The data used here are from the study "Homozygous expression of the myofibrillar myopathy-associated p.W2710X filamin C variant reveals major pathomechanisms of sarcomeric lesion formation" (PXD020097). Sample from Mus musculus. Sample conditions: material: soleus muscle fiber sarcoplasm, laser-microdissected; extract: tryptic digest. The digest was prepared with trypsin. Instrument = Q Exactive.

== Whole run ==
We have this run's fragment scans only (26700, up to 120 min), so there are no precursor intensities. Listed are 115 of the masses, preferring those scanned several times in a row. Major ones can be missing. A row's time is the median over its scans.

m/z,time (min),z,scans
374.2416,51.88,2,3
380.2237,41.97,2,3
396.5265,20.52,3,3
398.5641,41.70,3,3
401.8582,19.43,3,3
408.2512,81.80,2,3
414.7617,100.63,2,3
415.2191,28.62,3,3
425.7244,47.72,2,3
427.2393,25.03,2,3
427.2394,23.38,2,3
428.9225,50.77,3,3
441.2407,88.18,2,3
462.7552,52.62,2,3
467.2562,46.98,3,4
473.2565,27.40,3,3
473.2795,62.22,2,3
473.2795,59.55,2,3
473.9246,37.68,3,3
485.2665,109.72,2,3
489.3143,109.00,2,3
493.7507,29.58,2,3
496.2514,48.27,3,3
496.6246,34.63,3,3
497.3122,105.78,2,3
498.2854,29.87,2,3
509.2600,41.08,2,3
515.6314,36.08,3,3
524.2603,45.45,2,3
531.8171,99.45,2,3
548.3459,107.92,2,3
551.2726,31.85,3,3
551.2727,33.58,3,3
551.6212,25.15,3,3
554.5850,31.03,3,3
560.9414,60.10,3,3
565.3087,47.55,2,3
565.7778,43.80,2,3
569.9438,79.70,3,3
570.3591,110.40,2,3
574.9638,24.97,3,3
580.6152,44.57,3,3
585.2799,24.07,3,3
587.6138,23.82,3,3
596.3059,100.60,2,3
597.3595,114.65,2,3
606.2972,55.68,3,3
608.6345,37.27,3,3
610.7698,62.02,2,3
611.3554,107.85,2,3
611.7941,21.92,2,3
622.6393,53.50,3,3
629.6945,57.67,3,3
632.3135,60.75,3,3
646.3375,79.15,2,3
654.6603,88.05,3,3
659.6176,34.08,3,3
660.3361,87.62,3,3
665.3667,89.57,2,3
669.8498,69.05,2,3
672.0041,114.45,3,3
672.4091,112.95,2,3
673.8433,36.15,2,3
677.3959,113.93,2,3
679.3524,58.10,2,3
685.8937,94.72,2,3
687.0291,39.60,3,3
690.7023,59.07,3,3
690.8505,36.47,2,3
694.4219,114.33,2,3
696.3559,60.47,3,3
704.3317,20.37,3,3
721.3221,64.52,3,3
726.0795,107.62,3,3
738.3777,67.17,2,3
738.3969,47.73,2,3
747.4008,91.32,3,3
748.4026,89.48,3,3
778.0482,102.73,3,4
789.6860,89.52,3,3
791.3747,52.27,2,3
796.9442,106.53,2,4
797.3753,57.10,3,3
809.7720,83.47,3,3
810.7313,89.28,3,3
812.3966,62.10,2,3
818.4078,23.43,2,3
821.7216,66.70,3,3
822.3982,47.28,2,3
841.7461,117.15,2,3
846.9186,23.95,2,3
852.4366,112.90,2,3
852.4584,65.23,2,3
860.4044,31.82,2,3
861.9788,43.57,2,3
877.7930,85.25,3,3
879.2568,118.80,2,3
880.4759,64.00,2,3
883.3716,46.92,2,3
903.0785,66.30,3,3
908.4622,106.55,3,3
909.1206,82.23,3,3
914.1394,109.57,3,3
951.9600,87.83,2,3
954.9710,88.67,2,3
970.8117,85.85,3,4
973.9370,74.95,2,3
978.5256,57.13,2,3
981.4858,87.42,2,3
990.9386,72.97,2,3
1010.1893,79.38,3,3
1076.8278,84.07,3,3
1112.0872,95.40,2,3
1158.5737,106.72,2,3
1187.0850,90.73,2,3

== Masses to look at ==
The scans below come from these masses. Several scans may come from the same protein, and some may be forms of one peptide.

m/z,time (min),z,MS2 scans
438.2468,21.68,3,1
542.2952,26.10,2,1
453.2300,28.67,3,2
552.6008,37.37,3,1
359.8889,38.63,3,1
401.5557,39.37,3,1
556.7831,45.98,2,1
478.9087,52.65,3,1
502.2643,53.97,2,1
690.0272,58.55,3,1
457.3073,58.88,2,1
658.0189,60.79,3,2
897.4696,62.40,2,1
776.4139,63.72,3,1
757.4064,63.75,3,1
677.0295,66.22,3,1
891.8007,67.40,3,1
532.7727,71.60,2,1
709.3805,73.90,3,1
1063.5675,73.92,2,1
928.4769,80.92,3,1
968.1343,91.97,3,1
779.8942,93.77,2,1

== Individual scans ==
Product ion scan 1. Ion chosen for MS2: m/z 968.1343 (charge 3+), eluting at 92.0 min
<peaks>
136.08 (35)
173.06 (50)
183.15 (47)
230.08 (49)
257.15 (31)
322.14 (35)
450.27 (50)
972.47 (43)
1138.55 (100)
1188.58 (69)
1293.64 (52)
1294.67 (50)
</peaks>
Ions assigned: [(136.08, "immonium Y"), (173.06, "b2"), (230.08, "b3"), (322.14, "int TGY"), (450.27, "y3"), (1188.58, "y19²⁺"), (1293.64, "y10")]
Sequences that fit:
1. DGGSPITGYLVEYQEEGDKDWIK(fo)FK	doubtful

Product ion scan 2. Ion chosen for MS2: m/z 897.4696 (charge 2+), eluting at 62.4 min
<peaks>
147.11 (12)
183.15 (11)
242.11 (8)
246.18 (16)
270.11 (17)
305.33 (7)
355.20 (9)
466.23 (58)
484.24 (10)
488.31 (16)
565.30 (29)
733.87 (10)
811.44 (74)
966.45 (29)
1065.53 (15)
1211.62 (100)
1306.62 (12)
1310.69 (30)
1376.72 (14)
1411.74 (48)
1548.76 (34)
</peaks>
Ions assigned: [(147.11, "y1"), (242.11, "a2"), (246.18, "y2"), (270.11, "b2"), (355.20, "a3"), (466.23, "b4-H2O"), (484.24, "b4"), (488.31, "y4"), (565.30, "b5-H2O"), (811.44, "y14²⁺"), (1211.62, "y10"), (1306.62, "b11"), (1310.69, "y11"), (1411.74, "y12"), (1548.76, "b13")]
Sequences that fit:
1. (cam)-DPITVPERPEDLEVK	fairly confident
2. D(cam)PITVPERPEDLEVK	doubtful
Positional isomers that this scan does not fully resolve.

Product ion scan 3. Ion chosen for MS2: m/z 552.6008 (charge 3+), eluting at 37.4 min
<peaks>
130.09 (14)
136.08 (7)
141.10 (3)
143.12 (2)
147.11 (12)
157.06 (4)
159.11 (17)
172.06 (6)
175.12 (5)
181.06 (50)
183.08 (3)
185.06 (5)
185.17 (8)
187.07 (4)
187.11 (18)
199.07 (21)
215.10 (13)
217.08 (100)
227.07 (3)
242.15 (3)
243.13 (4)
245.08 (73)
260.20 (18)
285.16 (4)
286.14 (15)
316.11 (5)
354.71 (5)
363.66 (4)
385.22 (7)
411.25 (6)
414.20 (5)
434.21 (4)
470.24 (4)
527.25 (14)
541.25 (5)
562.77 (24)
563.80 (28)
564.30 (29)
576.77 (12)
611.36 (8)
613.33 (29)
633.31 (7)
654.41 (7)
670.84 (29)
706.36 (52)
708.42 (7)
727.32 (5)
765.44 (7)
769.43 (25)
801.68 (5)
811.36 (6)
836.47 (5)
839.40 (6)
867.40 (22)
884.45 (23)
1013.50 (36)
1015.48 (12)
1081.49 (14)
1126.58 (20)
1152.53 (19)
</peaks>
Ions assigned: [(130.09, "y1-NH3"), (147.11, "y1"), (187.07, "int AD"), (187.11, "int DV-CO"), (215.10, "int DV"), (217.08, "a2"), (227.07, "b2-H2O"), (243.13, "int LE"), (245.08, "b2"), (260.20, "y2"), (286.14, "int ADV"), (316.11, "b3"), (385.22, "y6²⁺"), (563.80, "y9²⁺"), (564.30, "y9²⁺ iso1"), (613.33, "y10²⁺"), (654.41, "y5"), (670.84, "y11²⁺"), (706.36, "y12²⁺"), (769.43, "y6"), (884.45, "y7"), (1013.50, "y8"), (1126.58, "y9")]
Sequences that fit:
1. DEADVLEDDRTHIK	confident

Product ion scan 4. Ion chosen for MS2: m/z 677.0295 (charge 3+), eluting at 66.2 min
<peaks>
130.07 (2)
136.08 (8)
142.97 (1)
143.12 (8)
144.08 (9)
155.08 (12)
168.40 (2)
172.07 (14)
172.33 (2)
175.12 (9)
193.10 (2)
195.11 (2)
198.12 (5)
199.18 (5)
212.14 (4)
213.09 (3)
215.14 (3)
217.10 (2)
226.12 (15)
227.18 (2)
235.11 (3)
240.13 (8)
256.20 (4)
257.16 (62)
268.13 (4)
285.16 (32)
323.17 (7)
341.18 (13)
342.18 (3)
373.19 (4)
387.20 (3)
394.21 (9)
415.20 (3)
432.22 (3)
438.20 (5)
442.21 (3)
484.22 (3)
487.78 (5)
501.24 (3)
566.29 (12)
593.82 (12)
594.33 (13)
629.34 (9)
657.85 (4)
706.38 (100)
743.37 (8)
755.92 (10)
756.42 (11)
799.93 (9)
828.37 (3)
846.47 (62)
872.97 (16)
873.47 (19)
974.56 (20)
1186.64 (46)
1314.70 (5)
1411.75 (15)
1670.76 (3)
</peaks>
Ions assigned: [(144.08, "a1"), (155.08, "int PG"), (172.07, "b1"), (175.12, "y1"), (213.09, "int PD"), (217.10, "int FS-H2O"), (226.12, "int PGA"), (235.11, "int FS"), (257.16, "a2"), (268.13, "b2-NH3"), (285.16, "b2"), (323.17, "int PGAP"), (341.18, "int PDK"), (415.20, "b3-NH3"), (432.22, "b3"), (438.20, "int PGAPD"), (487.78, "y9²⁺"), (501.24, "b4-H2O"), (566.29, "int PGAPDK"), (593.82, "y11²⁺"), (594.33, "y11²⁺ iso1"), (629.34, "y12²⁺"), (657.85, "y13²⁺"), (706.38, "y14²⁺"), (755.92, "y15²⁺"), (756.42, "y15²⁺ iso1"), (846.47, "y8"), (872.97, "y17²⁺"), (873.47, "y17²⁺ iso1"), (974.56, "y9"), (1186.64, "y11"), (1314.70, "y13"), (1411.75, "y14")]
Sequences that fit:
1. (cam)-NLFSVPGAPDKPTVSSVTR	fairly confident

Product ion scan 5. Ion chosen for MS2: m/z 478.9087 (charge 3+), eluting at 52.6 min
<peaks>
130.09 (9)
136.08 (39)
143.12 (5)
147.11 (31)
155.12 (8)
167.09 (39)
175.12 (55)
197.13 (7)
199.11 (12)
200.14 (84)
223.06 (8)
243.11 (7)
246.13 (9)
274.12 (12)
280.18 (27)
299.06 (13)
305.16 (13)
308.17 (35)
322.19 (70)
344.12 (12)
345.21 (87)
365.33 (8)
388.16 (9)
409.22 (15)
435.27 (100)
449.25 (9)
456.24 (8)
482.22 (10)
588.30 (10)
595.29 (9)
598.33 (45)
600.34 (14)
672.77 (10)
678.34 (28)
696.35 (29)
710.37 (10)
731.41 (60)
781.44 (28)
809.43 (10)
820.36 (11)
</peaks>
Ions assigned: [(136.08, "immonium Y"), (167.09, "a1"), (175.12, "y1"), (243.11, "int NQ"), (280.18, "a2"), (305.16, "y2-NH3"), (308.17, "b2"), (322.19, "y2"), (409.22, "b3"), (435.27, "y3"), (598.33, "y4"), (820.36, "b7-NH3")]
Sequences that fit:
1. H(cam)LTEGNQYLFR	tentative
2. (cam)-HLTEGNQYLFR	doubtful
Positional isomers that this scan does not fully resolve.

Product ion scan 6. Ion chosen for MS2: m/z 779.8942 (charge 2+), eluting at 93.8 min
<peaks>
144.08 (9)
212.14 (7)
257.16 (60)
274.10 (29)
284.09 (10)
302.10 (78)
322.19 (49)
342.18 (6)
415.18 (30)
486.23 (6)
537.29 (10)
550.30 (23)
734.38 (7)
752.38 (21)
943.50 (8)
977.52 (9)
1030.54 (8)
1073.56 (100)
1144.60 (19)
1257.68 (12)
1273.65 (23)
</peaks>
Ions assigned: [(274.10, "a2"), (284.09, "b2-H2O"), (302.10, "b2"), (322.19, "y2"), (415.18, "b3"), (537.29, "y9²⁺"), (550.30, "y4"), (1073.56, "y9"), (1144.60, "y10"), (1257.68, "y11")]
Sequences that fit:
1. (cam)-DELAPPTLDLDFR	doubtful
2. DE(cam)LAPPTLDLDFR	doubtful
3. D(cam)ELAPPTLDLDFR	doubtful
Positional isomers that this scan does not fully resolve.

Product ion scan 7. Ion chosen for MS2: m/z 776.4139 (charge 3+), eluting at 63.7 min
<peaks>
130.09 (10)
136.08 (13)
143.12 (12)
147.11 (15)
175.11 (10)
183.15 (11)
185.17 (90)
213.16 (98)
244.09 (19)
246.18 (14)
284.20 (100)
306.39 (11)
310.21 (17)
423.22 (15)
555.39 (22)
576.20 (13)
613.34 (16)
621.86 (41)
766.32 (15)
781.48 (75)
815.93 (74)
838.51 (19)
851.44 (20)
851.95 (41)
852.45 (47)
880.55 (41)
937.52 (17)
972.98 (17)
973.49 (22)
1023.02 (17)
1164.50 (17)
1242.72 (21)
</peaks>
Ions assigned: [(130.09, "y1-NH3"), (147.11, "y1"), (185.17, "a2"), (213.16, "b2"), (244.09, "int NE"), (246.18, "y2"), (284.20, "b3"), (310.21, "int PVL"), (423.22, "int VPEP"), (555.39, "y5"), (621.86, "y11²⁺"), (781.48, "y7"), (815.93, "y15²⁺"), (851.44, "y16²⁺"), (851.95, "y16²⁺ iso1"), (852.45, "y16²⁺ iso2"), (880.55, "y8"), (972.98, "y18²⁺"), (973.49, "y18²⁺ iso1"), (1242.72, "y11")]
Sequences that fit:
1. VLAVNEAGESDPAH(cam)VPEPVLVK	leaning

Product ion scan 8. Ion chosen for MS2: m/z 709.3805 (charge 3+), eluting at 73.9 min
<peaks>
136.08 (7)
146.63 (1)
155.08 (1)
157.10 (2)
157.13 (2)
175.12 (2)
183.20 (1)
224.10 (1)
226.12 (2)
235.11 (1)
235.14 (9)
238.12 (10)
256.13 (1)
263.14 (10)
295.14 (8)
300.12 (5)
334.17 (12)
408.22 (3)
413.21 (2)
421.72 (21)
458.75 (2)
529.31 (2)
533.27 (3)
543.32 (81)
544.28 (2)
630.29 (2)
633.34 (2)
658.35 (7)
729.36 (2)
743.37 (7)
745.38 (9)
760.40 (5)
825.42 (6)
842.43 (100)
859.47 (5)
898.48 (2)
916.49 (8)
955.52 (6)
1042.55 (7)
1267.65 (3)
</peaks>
Ions assigned: [(136.08, "immonium Y"), (155.08, "int GP"), (157.10, "int GV"), (175.12, "y1"), (226.12, "int GPA"), (235.11, "int YA"), (235.14, "a2"), (238.12, "int PAS-H2O"), (256.13, "int PAS"), (263.14, "b2"), (300.12, "int PSD"), (334.17, "b3"), (421.72, "y8²⁺"), (543.32, "y5"), (658.35, "y6"), (743.37, "b8-NH3"), (745.38, "y7"), (760.40, "b8"), (842.43, "y8"), (859.47, "b9"), (898.48, "b10-H2O"), (916.49, "b10"), (955.52, "y9"), (1042.55, "y10"), (1267.65, "y13")]
Sequences that fit:
1. VYAINAAGVGPASLPSDPVTAR	confident

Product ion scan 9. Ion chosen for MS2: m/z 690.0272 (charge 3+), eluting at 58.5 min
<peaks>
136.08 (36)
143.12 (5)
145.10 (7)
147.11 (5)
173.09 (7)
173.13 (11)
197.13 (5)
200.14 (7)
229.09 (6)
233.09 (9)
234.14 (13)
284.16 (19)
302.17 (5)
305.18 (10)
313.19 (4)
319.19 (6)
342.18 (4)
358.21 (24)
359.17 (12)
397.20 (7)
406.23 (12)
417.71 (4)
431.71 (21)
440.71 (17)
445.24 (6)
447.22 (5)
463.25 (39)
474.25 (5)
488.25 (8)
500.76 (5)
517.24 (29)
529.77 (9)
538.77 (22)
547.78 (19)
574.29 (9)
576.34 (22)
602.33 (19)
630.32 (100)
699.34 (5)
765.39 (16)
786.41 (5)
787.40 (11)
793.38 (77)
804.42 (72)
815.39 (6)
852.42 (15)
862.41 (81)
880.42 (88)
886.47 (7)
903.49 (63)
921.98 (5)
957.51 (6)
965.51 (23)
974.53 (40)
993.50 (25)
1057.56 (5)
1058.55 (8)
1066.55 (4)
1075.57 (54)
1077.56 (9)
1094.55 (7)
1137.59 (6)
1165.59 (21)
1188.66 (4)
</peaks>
Ions assigned: [(136.08, "immonium Y"), (145.10, "int TA-CO"), (147.11, "y1"), (173.09, "int TA"), (229.09, "int NN"), (234.14, "y2"), (284.16, "int SIT-H2O"), (302.17, "int SIT"), (305.18, "y3"), (342.18, "int NNL"), (359.17, "b3"), (397.20, "b7²⁺"), (406.23, "y4"), (431.71, "b8-H2O²⁺"), (440.71, "b8²⁺"), (445.24, "y5-H2O"), (463.25, "y5"), (488.25, "b9-H2O²⁺"), (517.24, "b5"), (538.77, "b10-H2O²⁺"), (547.78, "b10²⁺"), (574.29, "b11-H2O²⁺"), (576.34, "y6"), (602.33, "a6"), (630.32, "b6"), (765.39, "a7"), (786.41, "y8-H2O"), (787.40, "y8-NH3"), (793.38, "b7"), (804.42, "y8"), (852.42, "a8"), (862.41, "b8-H2O"), (880.42, "b8"), (886.47, "y9-NH3"), (903.49, "y9"), (957.51, "y10-NH3"), (965.51, "a9"), (974.53, "y10"), (993.50, "b9"), (1057.56, "y11-H2O"), (1058.55, "y11-NH3"), (1066.55, "a10"), (1075.57, "y11"), (1094.55, "b10"), (1137.59, "a11"), (1165.59, "b11"), (1188.66, "y12")]
Sequences that fit:
1. RSDTGLYSITAVNNLGTASK	confident

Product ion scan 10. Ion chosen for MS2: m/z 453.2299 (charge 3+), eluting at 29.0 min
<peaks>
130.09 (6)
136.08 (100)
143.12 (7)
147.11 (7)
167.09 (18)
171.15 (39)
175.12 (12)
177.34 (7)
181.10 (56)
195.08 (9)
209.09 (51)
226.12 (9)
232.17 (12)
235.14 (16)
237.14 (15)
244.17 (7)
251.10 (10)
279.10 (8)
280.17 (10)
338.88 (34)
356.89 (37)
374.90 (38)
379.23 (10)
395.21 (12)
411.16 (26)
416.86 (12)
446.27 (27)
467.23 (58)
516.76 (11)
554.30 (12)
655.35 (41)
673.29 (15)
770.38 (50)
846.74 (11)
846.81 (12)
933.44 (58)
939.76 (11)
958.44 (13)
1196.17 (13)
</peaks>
Ions assigned: [(130.09, "y1-NH3"), (136.08, "immonium Y"), (147.11, "y1"), (209.09, "b2-H2O"), (251.10, "int YD-CO"), (279.10, "int YD"), (395.21, "int TH(cam)V"), (411.16, "int DTH(cam)"), (467.23, "y7²⁺"), (516.76, "y8²⁺"), (554.30, "y4"), (655.35, "y5"), (770.38, "y6"), (933.44, "y7")]
Sequences that fit:
1. EPVVYDTH(cam)VNK	leaning

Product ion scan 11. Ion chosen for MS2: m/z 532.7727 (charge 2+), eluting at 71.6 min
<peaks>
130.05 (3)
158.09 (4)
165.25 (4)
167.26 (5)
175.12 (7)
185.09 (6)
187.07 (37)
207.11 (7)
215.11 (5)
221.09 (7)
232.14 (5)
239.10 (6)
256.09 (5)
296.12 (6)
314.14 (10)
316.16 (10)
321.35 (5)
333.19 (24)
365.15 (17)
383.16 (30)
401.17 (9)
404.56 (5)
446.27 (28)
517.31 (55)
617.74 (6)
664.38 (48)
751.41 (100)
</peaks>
Ions assigned: [(158.09, "y1-NH3"), (175.12, "y1"), (185.09, "b2"), (187.07, "int GE"), (215.11, "y2-NH3"), (232.14, "y2"), (296.12, "b3-H2O"), (314.14, "b3"), (316.16, "y3-NH3"), (333.19, "y3"), (383.16, "b4-H2O"), (401.17, "b4"), (446.27, "y4"), (517.31, "y5"), (664.38, "y6"), (751.41, "y7")]
Sequences that fit:
1. (fo)-VGESFALTGR	fairly confident

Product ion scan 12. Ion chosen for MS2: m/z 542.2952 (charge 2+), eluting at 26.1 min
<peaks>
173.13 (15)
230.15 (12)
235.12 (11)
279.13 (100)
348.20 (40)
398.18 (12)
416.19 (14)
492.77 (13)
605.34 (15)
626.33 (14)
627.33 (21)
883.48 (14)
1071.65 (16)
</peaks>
Ions assigned: [(173.13, "a2"), (230.15, "int TK"), (235.12, "int HP"), (279.13, "y2"), (348.20, "int PIH"), (398.18, "y3-H2O"), (416.19, "y3"), (492.77, "y8²⁺"), (626.33, "y5"), (883.48, "y7")]
Sequences that fit:
1. VTKEPIHPY	confident

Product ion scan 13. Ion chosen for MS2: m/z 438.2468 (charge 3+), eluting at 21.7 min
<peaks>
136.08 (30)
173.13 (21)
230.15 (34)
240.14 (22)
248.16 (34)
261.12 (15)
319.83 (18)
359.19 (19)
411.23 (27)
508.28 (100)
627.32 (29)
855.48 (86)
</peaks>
Ions assigned: [(136.08, "immonium Y"), (173.13, "a2"), (230.15, "y2-H2O"), (248.16, "y2"), (261.12, "int PY"), (359.19, "int TKE"), (411.23, "y3"), (508.28, "y4"), (627.32, "y5-H2O"), (855.48, "y7")]
Sequences that fit:
1. VTKEPIHPYTK	fairly confident

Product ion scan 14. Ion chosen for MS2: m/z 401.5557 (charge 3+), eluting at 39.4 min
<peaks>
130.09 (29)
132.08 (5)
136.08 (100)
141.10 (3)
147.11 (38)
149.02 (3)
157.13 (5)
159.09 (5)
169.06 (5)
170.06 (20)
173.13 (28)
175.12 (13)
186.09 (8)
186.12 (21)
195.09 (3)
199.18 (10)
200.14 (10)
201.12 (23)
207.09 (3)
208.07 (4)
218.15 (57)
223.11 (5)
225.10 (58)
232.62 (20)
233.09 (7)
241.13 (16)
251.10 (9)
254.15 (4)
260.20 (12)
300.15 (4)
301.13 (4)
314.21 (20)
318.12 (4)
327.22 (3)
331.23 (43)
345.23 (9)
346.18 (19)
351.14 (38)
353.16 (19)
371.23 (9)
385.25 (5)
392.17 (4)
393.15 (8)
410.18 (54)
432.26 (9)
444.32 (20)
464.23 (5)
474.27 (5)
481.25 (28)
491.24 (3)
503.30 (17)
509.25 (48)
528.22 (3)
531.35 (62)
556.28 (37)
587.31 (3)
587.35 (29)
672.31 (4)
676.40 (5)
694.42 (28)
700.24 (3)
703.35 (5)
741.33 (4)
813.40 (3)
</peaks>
Ions assigned: [(130.09, "y1-NH3"), (136.08, "immonium Y"), (147.11, "y1"), (186.09, "int QG"), (200.14, "y2-H2O"), (201.12, "y2-NH3"), (207.09, "b2-H2O"), (218.15, "y2"), (223.11, "int YS-CO"), (225.10, "b2"), (233.09, "int YS-H2O"), (251.10, "int YS"), (314.21, "y3-NH3"), (331.23, "y3"), (353.16, "b3"), (385.25, "int SLLA"), (392.17, "b4-H2O"), (393.15, "b4-NH3"), (410.18, "b4"), (444.32, "y4"), (481.25, "a5"), (491.24, "b5-H2O"), (509.25, "b5"), (531.35, "y5"), (672.31, "b6"), (676.40, "y6-H2O"), (694.42, "y6"), (741.33, "b7-H2O")]
Sequences that fit:
1. SHQGVYSLLAK	confident

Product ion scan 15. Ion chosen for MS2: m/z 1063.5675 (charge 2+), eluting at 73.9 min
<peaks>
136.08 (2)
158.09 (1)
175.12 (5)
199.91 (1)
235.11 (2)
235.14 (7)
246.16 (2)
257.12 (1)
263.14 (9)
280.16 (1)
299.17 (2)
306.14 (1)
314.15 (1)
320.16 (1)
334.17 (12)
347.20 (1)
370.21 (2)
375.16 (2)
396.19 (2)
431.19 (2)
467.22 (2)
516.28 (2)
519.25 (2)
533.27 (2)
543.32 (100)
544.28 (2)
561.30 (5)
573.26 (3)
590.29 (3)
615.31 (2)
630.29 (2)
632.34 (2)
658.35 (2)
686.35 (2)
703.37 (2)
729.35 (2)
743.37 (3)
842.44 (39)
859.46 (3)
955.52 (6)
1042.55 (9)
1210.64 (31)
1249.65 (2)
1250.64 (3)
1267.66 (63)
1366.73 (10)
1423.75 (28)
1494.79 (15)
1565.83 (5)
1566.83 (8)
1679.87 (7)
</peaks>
The same neutral mass as scan 8, at another charge and at about the same time. Recurring here: that scan's b9, y1, y5, y6, y8, y9, y10 and y13.
Ions assigned: [(136.08, "immonium Y"), (158.09, "y1-NH3"), (175.12, "y1"), (235.11, "int YA"), (235.14, "a2"), (246.16, "y2"), (257.12, "int NAA"), (263.14, "b2"), (299.17, "int AIN"), (314.15, "int NAAG"), (334.17, "b3"), (347.20, "y3"), (370.21, "int AINA"), (543.32, "y5"), (561.30, "b5"), (615.31, "b6-NH3"), (632.34, "b6"), (658.35, "y6"), (686.35, "b7-NH3"), (703.37, "b7"), (743.37, "b8-NH3"), (842.44, "y8"), (859.46, "b9"), (955.52, "y9"), (1042.55, "y10"), (1210.64, "y12"), (1249.65, "y13-H2O"), (1250.64, "y13-NH3"), (1267.66, "y13"), (1366.73, "y14"), (1423.75, "y15"), (1494.79, "y16"), (1565.83, "y17"), (1566.83, "y17 iso1"), (1679.87, "y18")]
Sequences that fit:
1. VYAINAAGVGPASLPSDPVTAR	confident

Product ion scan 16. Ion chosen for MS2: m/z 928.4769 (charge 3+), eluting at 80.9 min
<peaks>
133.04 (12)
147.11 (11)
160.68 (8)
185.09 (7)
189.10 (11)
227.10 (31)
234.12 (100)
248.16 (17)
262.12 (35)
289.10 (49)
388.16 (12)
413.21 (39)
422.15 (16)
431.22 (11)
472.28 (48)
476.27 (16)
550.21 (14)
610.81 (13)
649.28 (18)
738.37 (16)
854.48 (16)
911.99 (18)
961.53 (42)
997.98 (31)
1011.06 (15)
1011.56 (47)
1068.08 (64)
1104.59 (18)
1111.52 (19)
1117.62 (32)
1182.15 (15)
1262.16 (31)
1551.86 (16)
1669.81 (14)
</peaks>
Ions assigned: [(133.04, "immonium C(cam)"), (147.11, "y1"), (234.12, "a2"), (248.16, "y2"), (262.12, "b2"), (289.10, "int C(cam)Q"), (388.16, "int C(cam)QV"), (422.15, "b3"), (476.27, "y4"), (550.21, "b4"), (649.28, "b5"), (738.37, "y6"), (854.48, "y16²⁺"), (911.99, "y17²⁺"), (961.53, "y18²⁺"), (1011.06, "y19²⁺"), (1068.08, "y20²⁺"), (1104.59, "y10"), (1117.62, "y21²⁺"), (1551.86, "y15")]
Sequences that fit:
1. (cam)-GFC(cam)QVNVVDRPGPPVGPVIFDEVTK	leaning

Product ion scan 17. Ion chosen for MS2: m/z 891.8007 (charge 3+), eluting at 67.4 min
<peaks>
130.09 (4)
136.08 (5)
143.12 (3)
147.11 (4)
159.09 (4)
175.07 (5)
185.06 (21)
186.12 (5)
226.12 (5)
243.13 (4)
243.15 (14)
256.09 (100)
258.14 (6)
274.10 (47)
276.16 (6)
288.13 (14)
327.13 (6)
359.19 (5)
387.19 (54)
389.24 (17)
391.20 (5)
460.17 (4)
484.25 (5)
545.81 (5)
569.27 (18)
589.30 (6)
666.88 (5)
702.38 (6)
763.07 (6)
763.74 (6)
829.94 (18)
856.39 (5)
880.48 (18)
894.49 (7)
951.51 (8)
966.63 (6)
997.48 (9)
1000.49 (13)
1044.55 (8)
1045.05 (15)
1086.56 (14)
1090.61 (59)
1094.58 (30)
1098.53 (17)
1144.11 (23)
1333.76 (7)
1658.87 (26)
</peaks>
Ions assigned: [(130.09, "y1-NH3"), (136.08, "immonium Y"), (147.11, "y1"), (159.09, "immonium W"), (175.07, "a2"), (185.06, "b2-H2O"), (186.12, "int GK"), (243.13, "int LE"), (243.15, "int NK"), (256.09, "b3-H2O"), (258.14, "y2-H2O"), (274.10, "b3"), (276.16, "y2"), (288.13, "int TW"), (327.13, "int PND"), (359.19, "a4"), (387.19, "b4"), (389.24, "y3"), (391.20, "int NYI"), (545.81, "y9²⁺"), (569.27, "int PNDGGK"), (589.30, "int PITNY"), (666.88, "y12²⁺"), (702.38, "int PITNYI"), (829.94, "y15²⁺"), (880.48, "y7"), (1090.61, "y9"), (1094.58, "y19²⁺"), (1144.11, "y20²⁺"), (1658.87, "y15")]
Sequences that fit:
1. DSALVTWNKPNDGGKPITNYILEK	fairly confident

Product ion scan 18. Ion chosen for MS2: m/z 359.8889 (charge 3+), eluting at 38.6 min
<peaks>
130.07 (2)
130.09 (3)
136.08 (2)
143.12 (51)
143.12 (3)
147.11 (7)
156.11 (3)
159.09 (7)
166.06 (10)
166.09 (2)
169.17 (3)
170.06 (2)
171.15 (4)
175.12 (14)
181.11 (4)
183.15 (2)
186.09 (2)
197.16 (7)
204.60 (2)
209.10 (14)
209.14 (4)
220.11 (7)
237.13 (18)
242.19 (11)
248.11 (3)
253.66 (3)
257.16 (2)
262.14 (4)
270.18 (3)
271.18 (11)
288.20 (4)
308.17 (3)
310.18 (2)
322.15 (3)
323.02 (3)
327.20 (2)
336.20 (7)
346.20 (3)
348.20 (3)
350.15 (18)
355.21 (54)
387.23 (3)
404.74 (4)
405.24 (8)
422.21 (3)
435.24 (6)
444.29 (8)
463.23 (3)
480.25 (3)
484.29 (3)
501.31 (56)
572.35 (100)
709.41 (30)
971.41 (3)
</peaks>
Ions assigned: [(143.12, "a1"), (175.12, "y1"), (181.11, "int HA-CO"), (186.09, "int AGG"), (209.10, "int HA"), (209.14, "int VH-CO"), (237.13, "int VH"), (242.19, "a2"), (253.66, "b4²⁺"), (270.18, "b2"), (271.18, "y2-NH3"), (288.20, "y2"), (308.17, "int VHA"), (327.20, "int GGVI"), (336.20, "int VVH"), (355.21, "y7²⁺"), (404.74, "y8²⁺"), (444.29, "y4"), (484.29, "y5-NH3"), (501.31, "y5"), (572.35, "y6"), (709.41, "y7")]
Sequences that fit:
1. (cam)-IVVHAGGVIR	leaning

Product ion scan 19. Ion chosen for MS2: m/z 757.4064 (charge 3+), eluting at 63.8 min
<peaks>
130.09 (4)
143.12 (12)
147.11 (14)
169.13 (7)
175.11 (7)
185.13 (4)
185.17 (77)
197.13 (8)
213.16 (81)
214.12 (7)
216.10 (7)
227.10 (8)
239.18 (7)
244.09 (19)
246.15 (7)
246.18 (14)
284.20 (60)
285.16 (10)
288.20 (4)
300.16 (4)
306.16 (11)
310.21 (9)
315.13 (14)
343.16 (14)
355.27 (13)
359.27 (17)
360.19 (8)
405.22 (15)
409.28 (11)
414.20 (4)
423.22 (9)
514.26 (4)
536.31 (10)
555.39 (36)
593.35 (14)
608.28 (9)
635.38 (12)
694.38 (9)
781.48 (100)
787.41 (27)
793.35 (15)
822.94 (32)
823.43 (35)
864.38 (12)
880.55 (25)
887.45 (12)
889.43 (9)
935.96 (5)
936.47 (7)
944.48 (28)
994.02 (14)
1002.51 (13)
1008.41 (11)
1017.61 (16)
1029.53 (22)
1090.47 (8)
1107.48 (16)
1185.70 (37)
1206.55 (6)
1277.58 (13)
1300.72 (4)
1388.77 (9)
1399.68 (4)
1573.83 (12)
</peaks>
Ions assigned: [(130.09, "y1-NH3"), (147.11, "y1"), (169.13, "int VP-CO"), (185.13, "int LA"), (185.17, "a2"), (197.13, "int VP"), (213.16, "b2"), (214.12, "int VN"), (216.10, "int NE-CO"), (227.10, "int PE"), (244.09, "int NE"), (246.18, "y2"), (284.20, "b3"), (285.16, "int AVN"), (306.16, "int PAH"), (310.21, "int PVL"), (315.13, "int NEA"), (343.16, "int VNE"), (359.27, "y3"), (405.22, "int PAHV"), (409.28, "int PVLV"), (414.20, "int AVNE"), (423.22, "int VPEP"), (536.31, "int PEPVL"), (555.39, "y5"), (593.35, "y11²⁺"), (635.38, "int PEPVLV"), (694.38, "y13²⁺"), (781.48, "y7"), (787.41, "y15²⁺"), (822.94, "y16²⁺"), (823.43, "y16²⁺ iso1"), (880.55, "y8"), (887.45, "y17²⁺"), (935.96, "y18-NH3²⁺"), (936.47, "y18-NH3²⁺ iso1"), (944.48, "y18²⁺"), (994.02, "y19²⁺"), (1017.61, "y9"), (1029.53, "y20²⁺"), (1185.70, "y11"), (1300.72, "y12"), (1573.83, "y15")]
Sequences that fit:
1. VLAVNEAGESDPAHVPEPVLVK	confident

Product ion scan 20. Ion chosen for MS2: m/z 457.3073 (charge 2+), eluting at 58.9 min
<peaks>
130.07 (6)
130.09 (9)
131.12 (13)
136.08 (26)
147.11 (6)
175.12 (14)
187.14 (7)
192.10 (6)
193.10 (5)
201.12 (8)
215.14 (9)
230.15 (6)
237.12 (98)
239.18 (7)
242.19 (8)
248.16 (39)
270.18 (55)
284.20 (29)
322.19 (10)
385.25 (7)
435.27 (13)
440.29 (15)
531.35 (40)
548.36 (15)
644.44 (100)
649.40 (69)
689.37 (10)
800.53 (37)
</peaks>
Ions assigned: [(130.09, "y1-NH3"), (147.11, "y1"), (187.14, "int IT-CO"), (215.14, "int IT"), (230.15, "y2-H2O"), (242.19, "a2"), (248.16, "y2"), (270.18, "b2"), (284.20, "int IGL"), (385.25, "int GLIT"), (440.29, "b4"), (531.35, "y5"), (644.44, "y6"), (800.53, "y7")]
Sequences that fit:
1. LK(fo)IGLITK	fairly confident

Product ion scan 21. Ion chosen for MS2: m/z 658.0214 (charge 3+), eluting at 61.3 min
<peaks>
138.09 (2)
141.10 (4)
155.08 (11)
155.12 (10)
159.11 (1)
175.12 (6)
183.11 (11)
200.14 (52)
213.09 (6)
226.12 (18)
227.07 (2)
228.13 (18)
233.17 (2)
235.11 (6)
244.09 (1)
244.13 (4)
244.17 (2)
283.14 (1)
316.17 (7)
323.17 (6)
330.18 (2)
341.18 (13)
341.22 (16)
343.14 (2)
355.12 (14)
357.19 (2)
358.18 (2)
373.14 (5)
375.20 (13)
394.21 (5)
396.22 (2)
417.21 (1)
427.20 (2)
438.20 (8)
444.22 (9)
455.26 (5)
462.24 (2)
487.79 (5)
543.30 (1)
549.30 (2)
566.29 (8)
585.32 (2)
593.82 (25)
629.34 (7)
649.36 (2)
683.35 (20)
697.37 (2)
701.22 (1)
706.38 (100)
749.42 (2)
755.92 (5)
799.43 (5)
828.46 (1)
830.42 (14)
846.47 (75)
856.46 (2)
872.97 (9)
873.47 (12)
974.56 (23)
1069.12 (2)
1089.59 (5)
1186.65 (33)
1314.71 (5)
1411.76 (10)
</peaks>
Relative to scan 4, this peptide measures about 57.02 Da lighter. Recurring here: that scan's y11, y11²⁺, y12²⁺, y13, y14, y14²⁺, y15²⁺ and y17²⁺. Moved by the same mass: scan 4's b2 to 228.13, b3 to 375.20.
Ions assigned: [(155.08, "int PG"), (175.12, "y1"), (200.14, "a2"), (213.09, "int PD"), (226.12, "int PGA"), (228.13, "b2"), (235.11, "int FS"), (244.13, "int DK"), (323.17, "int PGAP"), (341.18, "int PDK"), (357.19, "b3-H2O"), (358.18, "b3-NH3"), (375.20, "b3"), (438.20, "int PGAPD"), (444.22, "b4-H2O"), (462.24, "b4"), (487.79, "y9²⁺"), (543.30, "b5-H2O"), (549.30, "y5"), (566.29, "int PGAPDK"), (593.82, "y11²⁺"), (629.34, "y12²⁺"), (697.37, "b7-H2O"), (706.38, "y14²⁺"), (749.42, "y7"), (755.92, "y15²⁺"), (799.43, "y16²⁺"), (828.46, "y8-H2O"), (846.47, "y8"), (872.97, "y17²⁺"), (873.47, "y17²⁺ iso1"), (974.56, "y9"), (1089.59, "y10"), (1186.65, "y11"), (1314.71, "y13"), (1411.76, "y14")]
Sequences that fit:
1. NLFSVPGAPDKPTVSSVTR	confident

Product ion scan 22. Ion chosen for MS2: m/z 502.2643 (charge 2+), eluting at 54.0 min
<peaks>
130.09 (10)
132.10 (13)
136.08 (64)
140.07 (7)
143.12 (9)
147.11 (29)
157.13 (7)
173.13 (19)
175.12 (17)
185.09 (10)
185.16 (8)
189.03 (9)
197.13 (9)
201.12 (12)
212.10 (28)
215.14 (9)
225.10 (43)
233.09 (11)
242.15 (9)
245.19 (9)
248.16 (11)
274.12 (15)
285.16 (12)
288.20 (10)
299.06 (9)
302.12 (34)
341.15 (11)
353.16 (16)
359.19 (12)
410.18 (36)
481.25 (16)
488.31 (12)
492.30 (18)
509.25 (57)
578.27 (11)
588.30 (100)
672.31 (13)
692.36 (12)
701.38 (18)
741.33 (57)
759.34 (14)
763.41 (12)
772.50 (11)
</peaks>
Against scan 14, this peptide measures about 199.13 Da lighter. Recurring here: that scan's b2, b3, b4, b5 and b6. Shifted by that mass: scan 14's y3 to 132.10 (y1 here), y4 to 245.19 (y2 here).
Ions assigned: [(132.10, "y1"), (136.08, "immonium Y"), (225.10, "b2"), (245.19, "y2"), (285.16, "int QGV"), (353.16, "b3"), (410.18, "b4"), (481.25, "a5"), (509.25, "b5"), (672.31, "b6"), (741.33, "b7-H2O"), (759.34, "b7")]
Sequences that fit:
1. SHQGVYSLL	confident

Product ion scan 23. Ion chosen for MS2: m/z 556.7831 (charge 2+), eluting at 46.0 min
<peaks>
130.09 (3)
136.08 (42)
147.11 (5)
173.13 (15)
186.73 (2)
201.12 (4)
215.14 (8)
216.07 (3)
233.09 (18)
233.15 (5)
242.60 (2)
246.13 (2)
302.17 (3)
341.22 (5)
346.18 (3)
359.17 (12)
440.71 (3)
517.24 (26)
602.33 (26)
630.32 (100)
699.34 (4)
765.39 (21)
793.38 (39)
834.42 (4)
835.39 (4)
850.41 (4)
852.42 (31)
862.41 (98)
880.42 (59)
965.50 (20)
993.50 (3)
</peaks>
Compared with scan 9, the neutral mass is about 955.51 Da lighter. Recurring here: that scan's b3, b5, b6, b7, b8, b8²⁺ and b9. Moved by the same mass: scan 9's y12 to 233.15 (y2 here).
Ions assigned: [(136.08, "immonium Y"), (173.13, "int SI-CO"), (201.12, "int SI"), (215.14, "y2-H2O"), (233.15, "y2"), (302.17, "y3-H2O"), (359.17, "b3"), (440.71, "b8²⁺"), (517.24, "b5"), (602.33, "a6"), (630.32, "b6"), (765.39, "a7"), (793.38, "b7"), (852.42, "a8"), (862.41, "b8-H2O"), (880.42, "b8"), (965.50, "a9"), (993.50, "b9")]
Sequences that fit:
1. RSDTGLYSIT	confident

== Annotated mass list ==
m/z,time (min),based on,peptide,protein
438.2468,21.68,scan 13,VTKEPIHPYTK,Ttn
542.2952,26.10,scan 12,VTKEPIHPY,Ttn
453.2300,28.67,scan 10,EPVVYDTH(cam)VNK (uncertain),"Ttn, if the peptide is right"
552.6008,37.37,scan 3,DEADVLEDDRTHIK,Ttn
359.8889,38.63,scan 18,(cam)-IVVHAGGVIR (uncertain),"Ttn, if the peptide is right"
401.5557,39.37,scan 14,SHQGVYSLLAK,Ttn
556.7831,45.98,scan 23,RSDTGLYSIT,Ttn
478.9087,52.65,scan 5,H(cam)LTEGNQYLFR (only a guess),"Ttn, if the peptide is right"
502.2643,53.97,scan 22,SHQGVYSLL,Ttn
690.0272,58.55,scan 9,RSDTGLYSITAVNNLGTASK,Ttn
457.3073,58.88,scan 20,LK(fo)IGLITK,Ttn
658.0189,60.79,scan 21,NLFSVPGAPDKPTVSSVTR,Ttn
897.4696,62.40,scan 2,(cam)-DPITVPERPEDLEVK (site uncertain),Ttn
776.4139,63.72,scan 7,VLAVNEAGESDPAH(cam)VPEPVLVK (uncertain),"Ttn, if the peptide is right"
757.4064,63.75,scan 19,VLAVNEAGESDPAHVPEPVLVK,Ttn
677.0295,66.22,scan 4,(cam)-NLFSVPGAPDKPTVSSVTR,Ttn
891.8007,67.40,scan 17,DSALVTWNKPNDGGKPITNYILEK,Ttn
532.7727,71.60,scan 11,(fo)-VGESFALTGR,Ttn
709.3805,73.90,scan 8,VYAINAAGVGPASLPSDPVTAR,Ttn
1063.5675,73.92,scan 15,VYAINAAGVGPASLPSDPVTAR,Ttn
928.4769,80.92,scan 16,(cam)-GFC(cam)QVNVVDRPGPPVGPVIFDEVTK (uncertain),"Ttn, if the peptide is right"
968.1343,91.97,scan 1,DGGSPITGYLVEYQEEGDKDWIK(fo)FK (only a guess),"Ttn, if the peptide is right"
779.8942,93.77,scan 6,(cam)-DELAPPTLDLDFR (only a guess),"Ttn, if the peptide is right"

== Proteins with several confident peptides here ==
- Scans 2, 3, 4, 8, 9, 11, 12, 13, 14, 15, 17, 19, 20, 21, 22 and 23: 14 peptides of Titin (Ttn, A2ASS6). These scans cover residues 17807-17814, 17977-17996, 18101-18119, 18184-18205, 18377-18387, 18501-18515, 18621-18630, 18644-18657, 18815-18838, 18849-18859 and 18978-18999 of its 35213 residues. Scans 1, 5, 6, 7, 10, 16 and 18 may belong here too.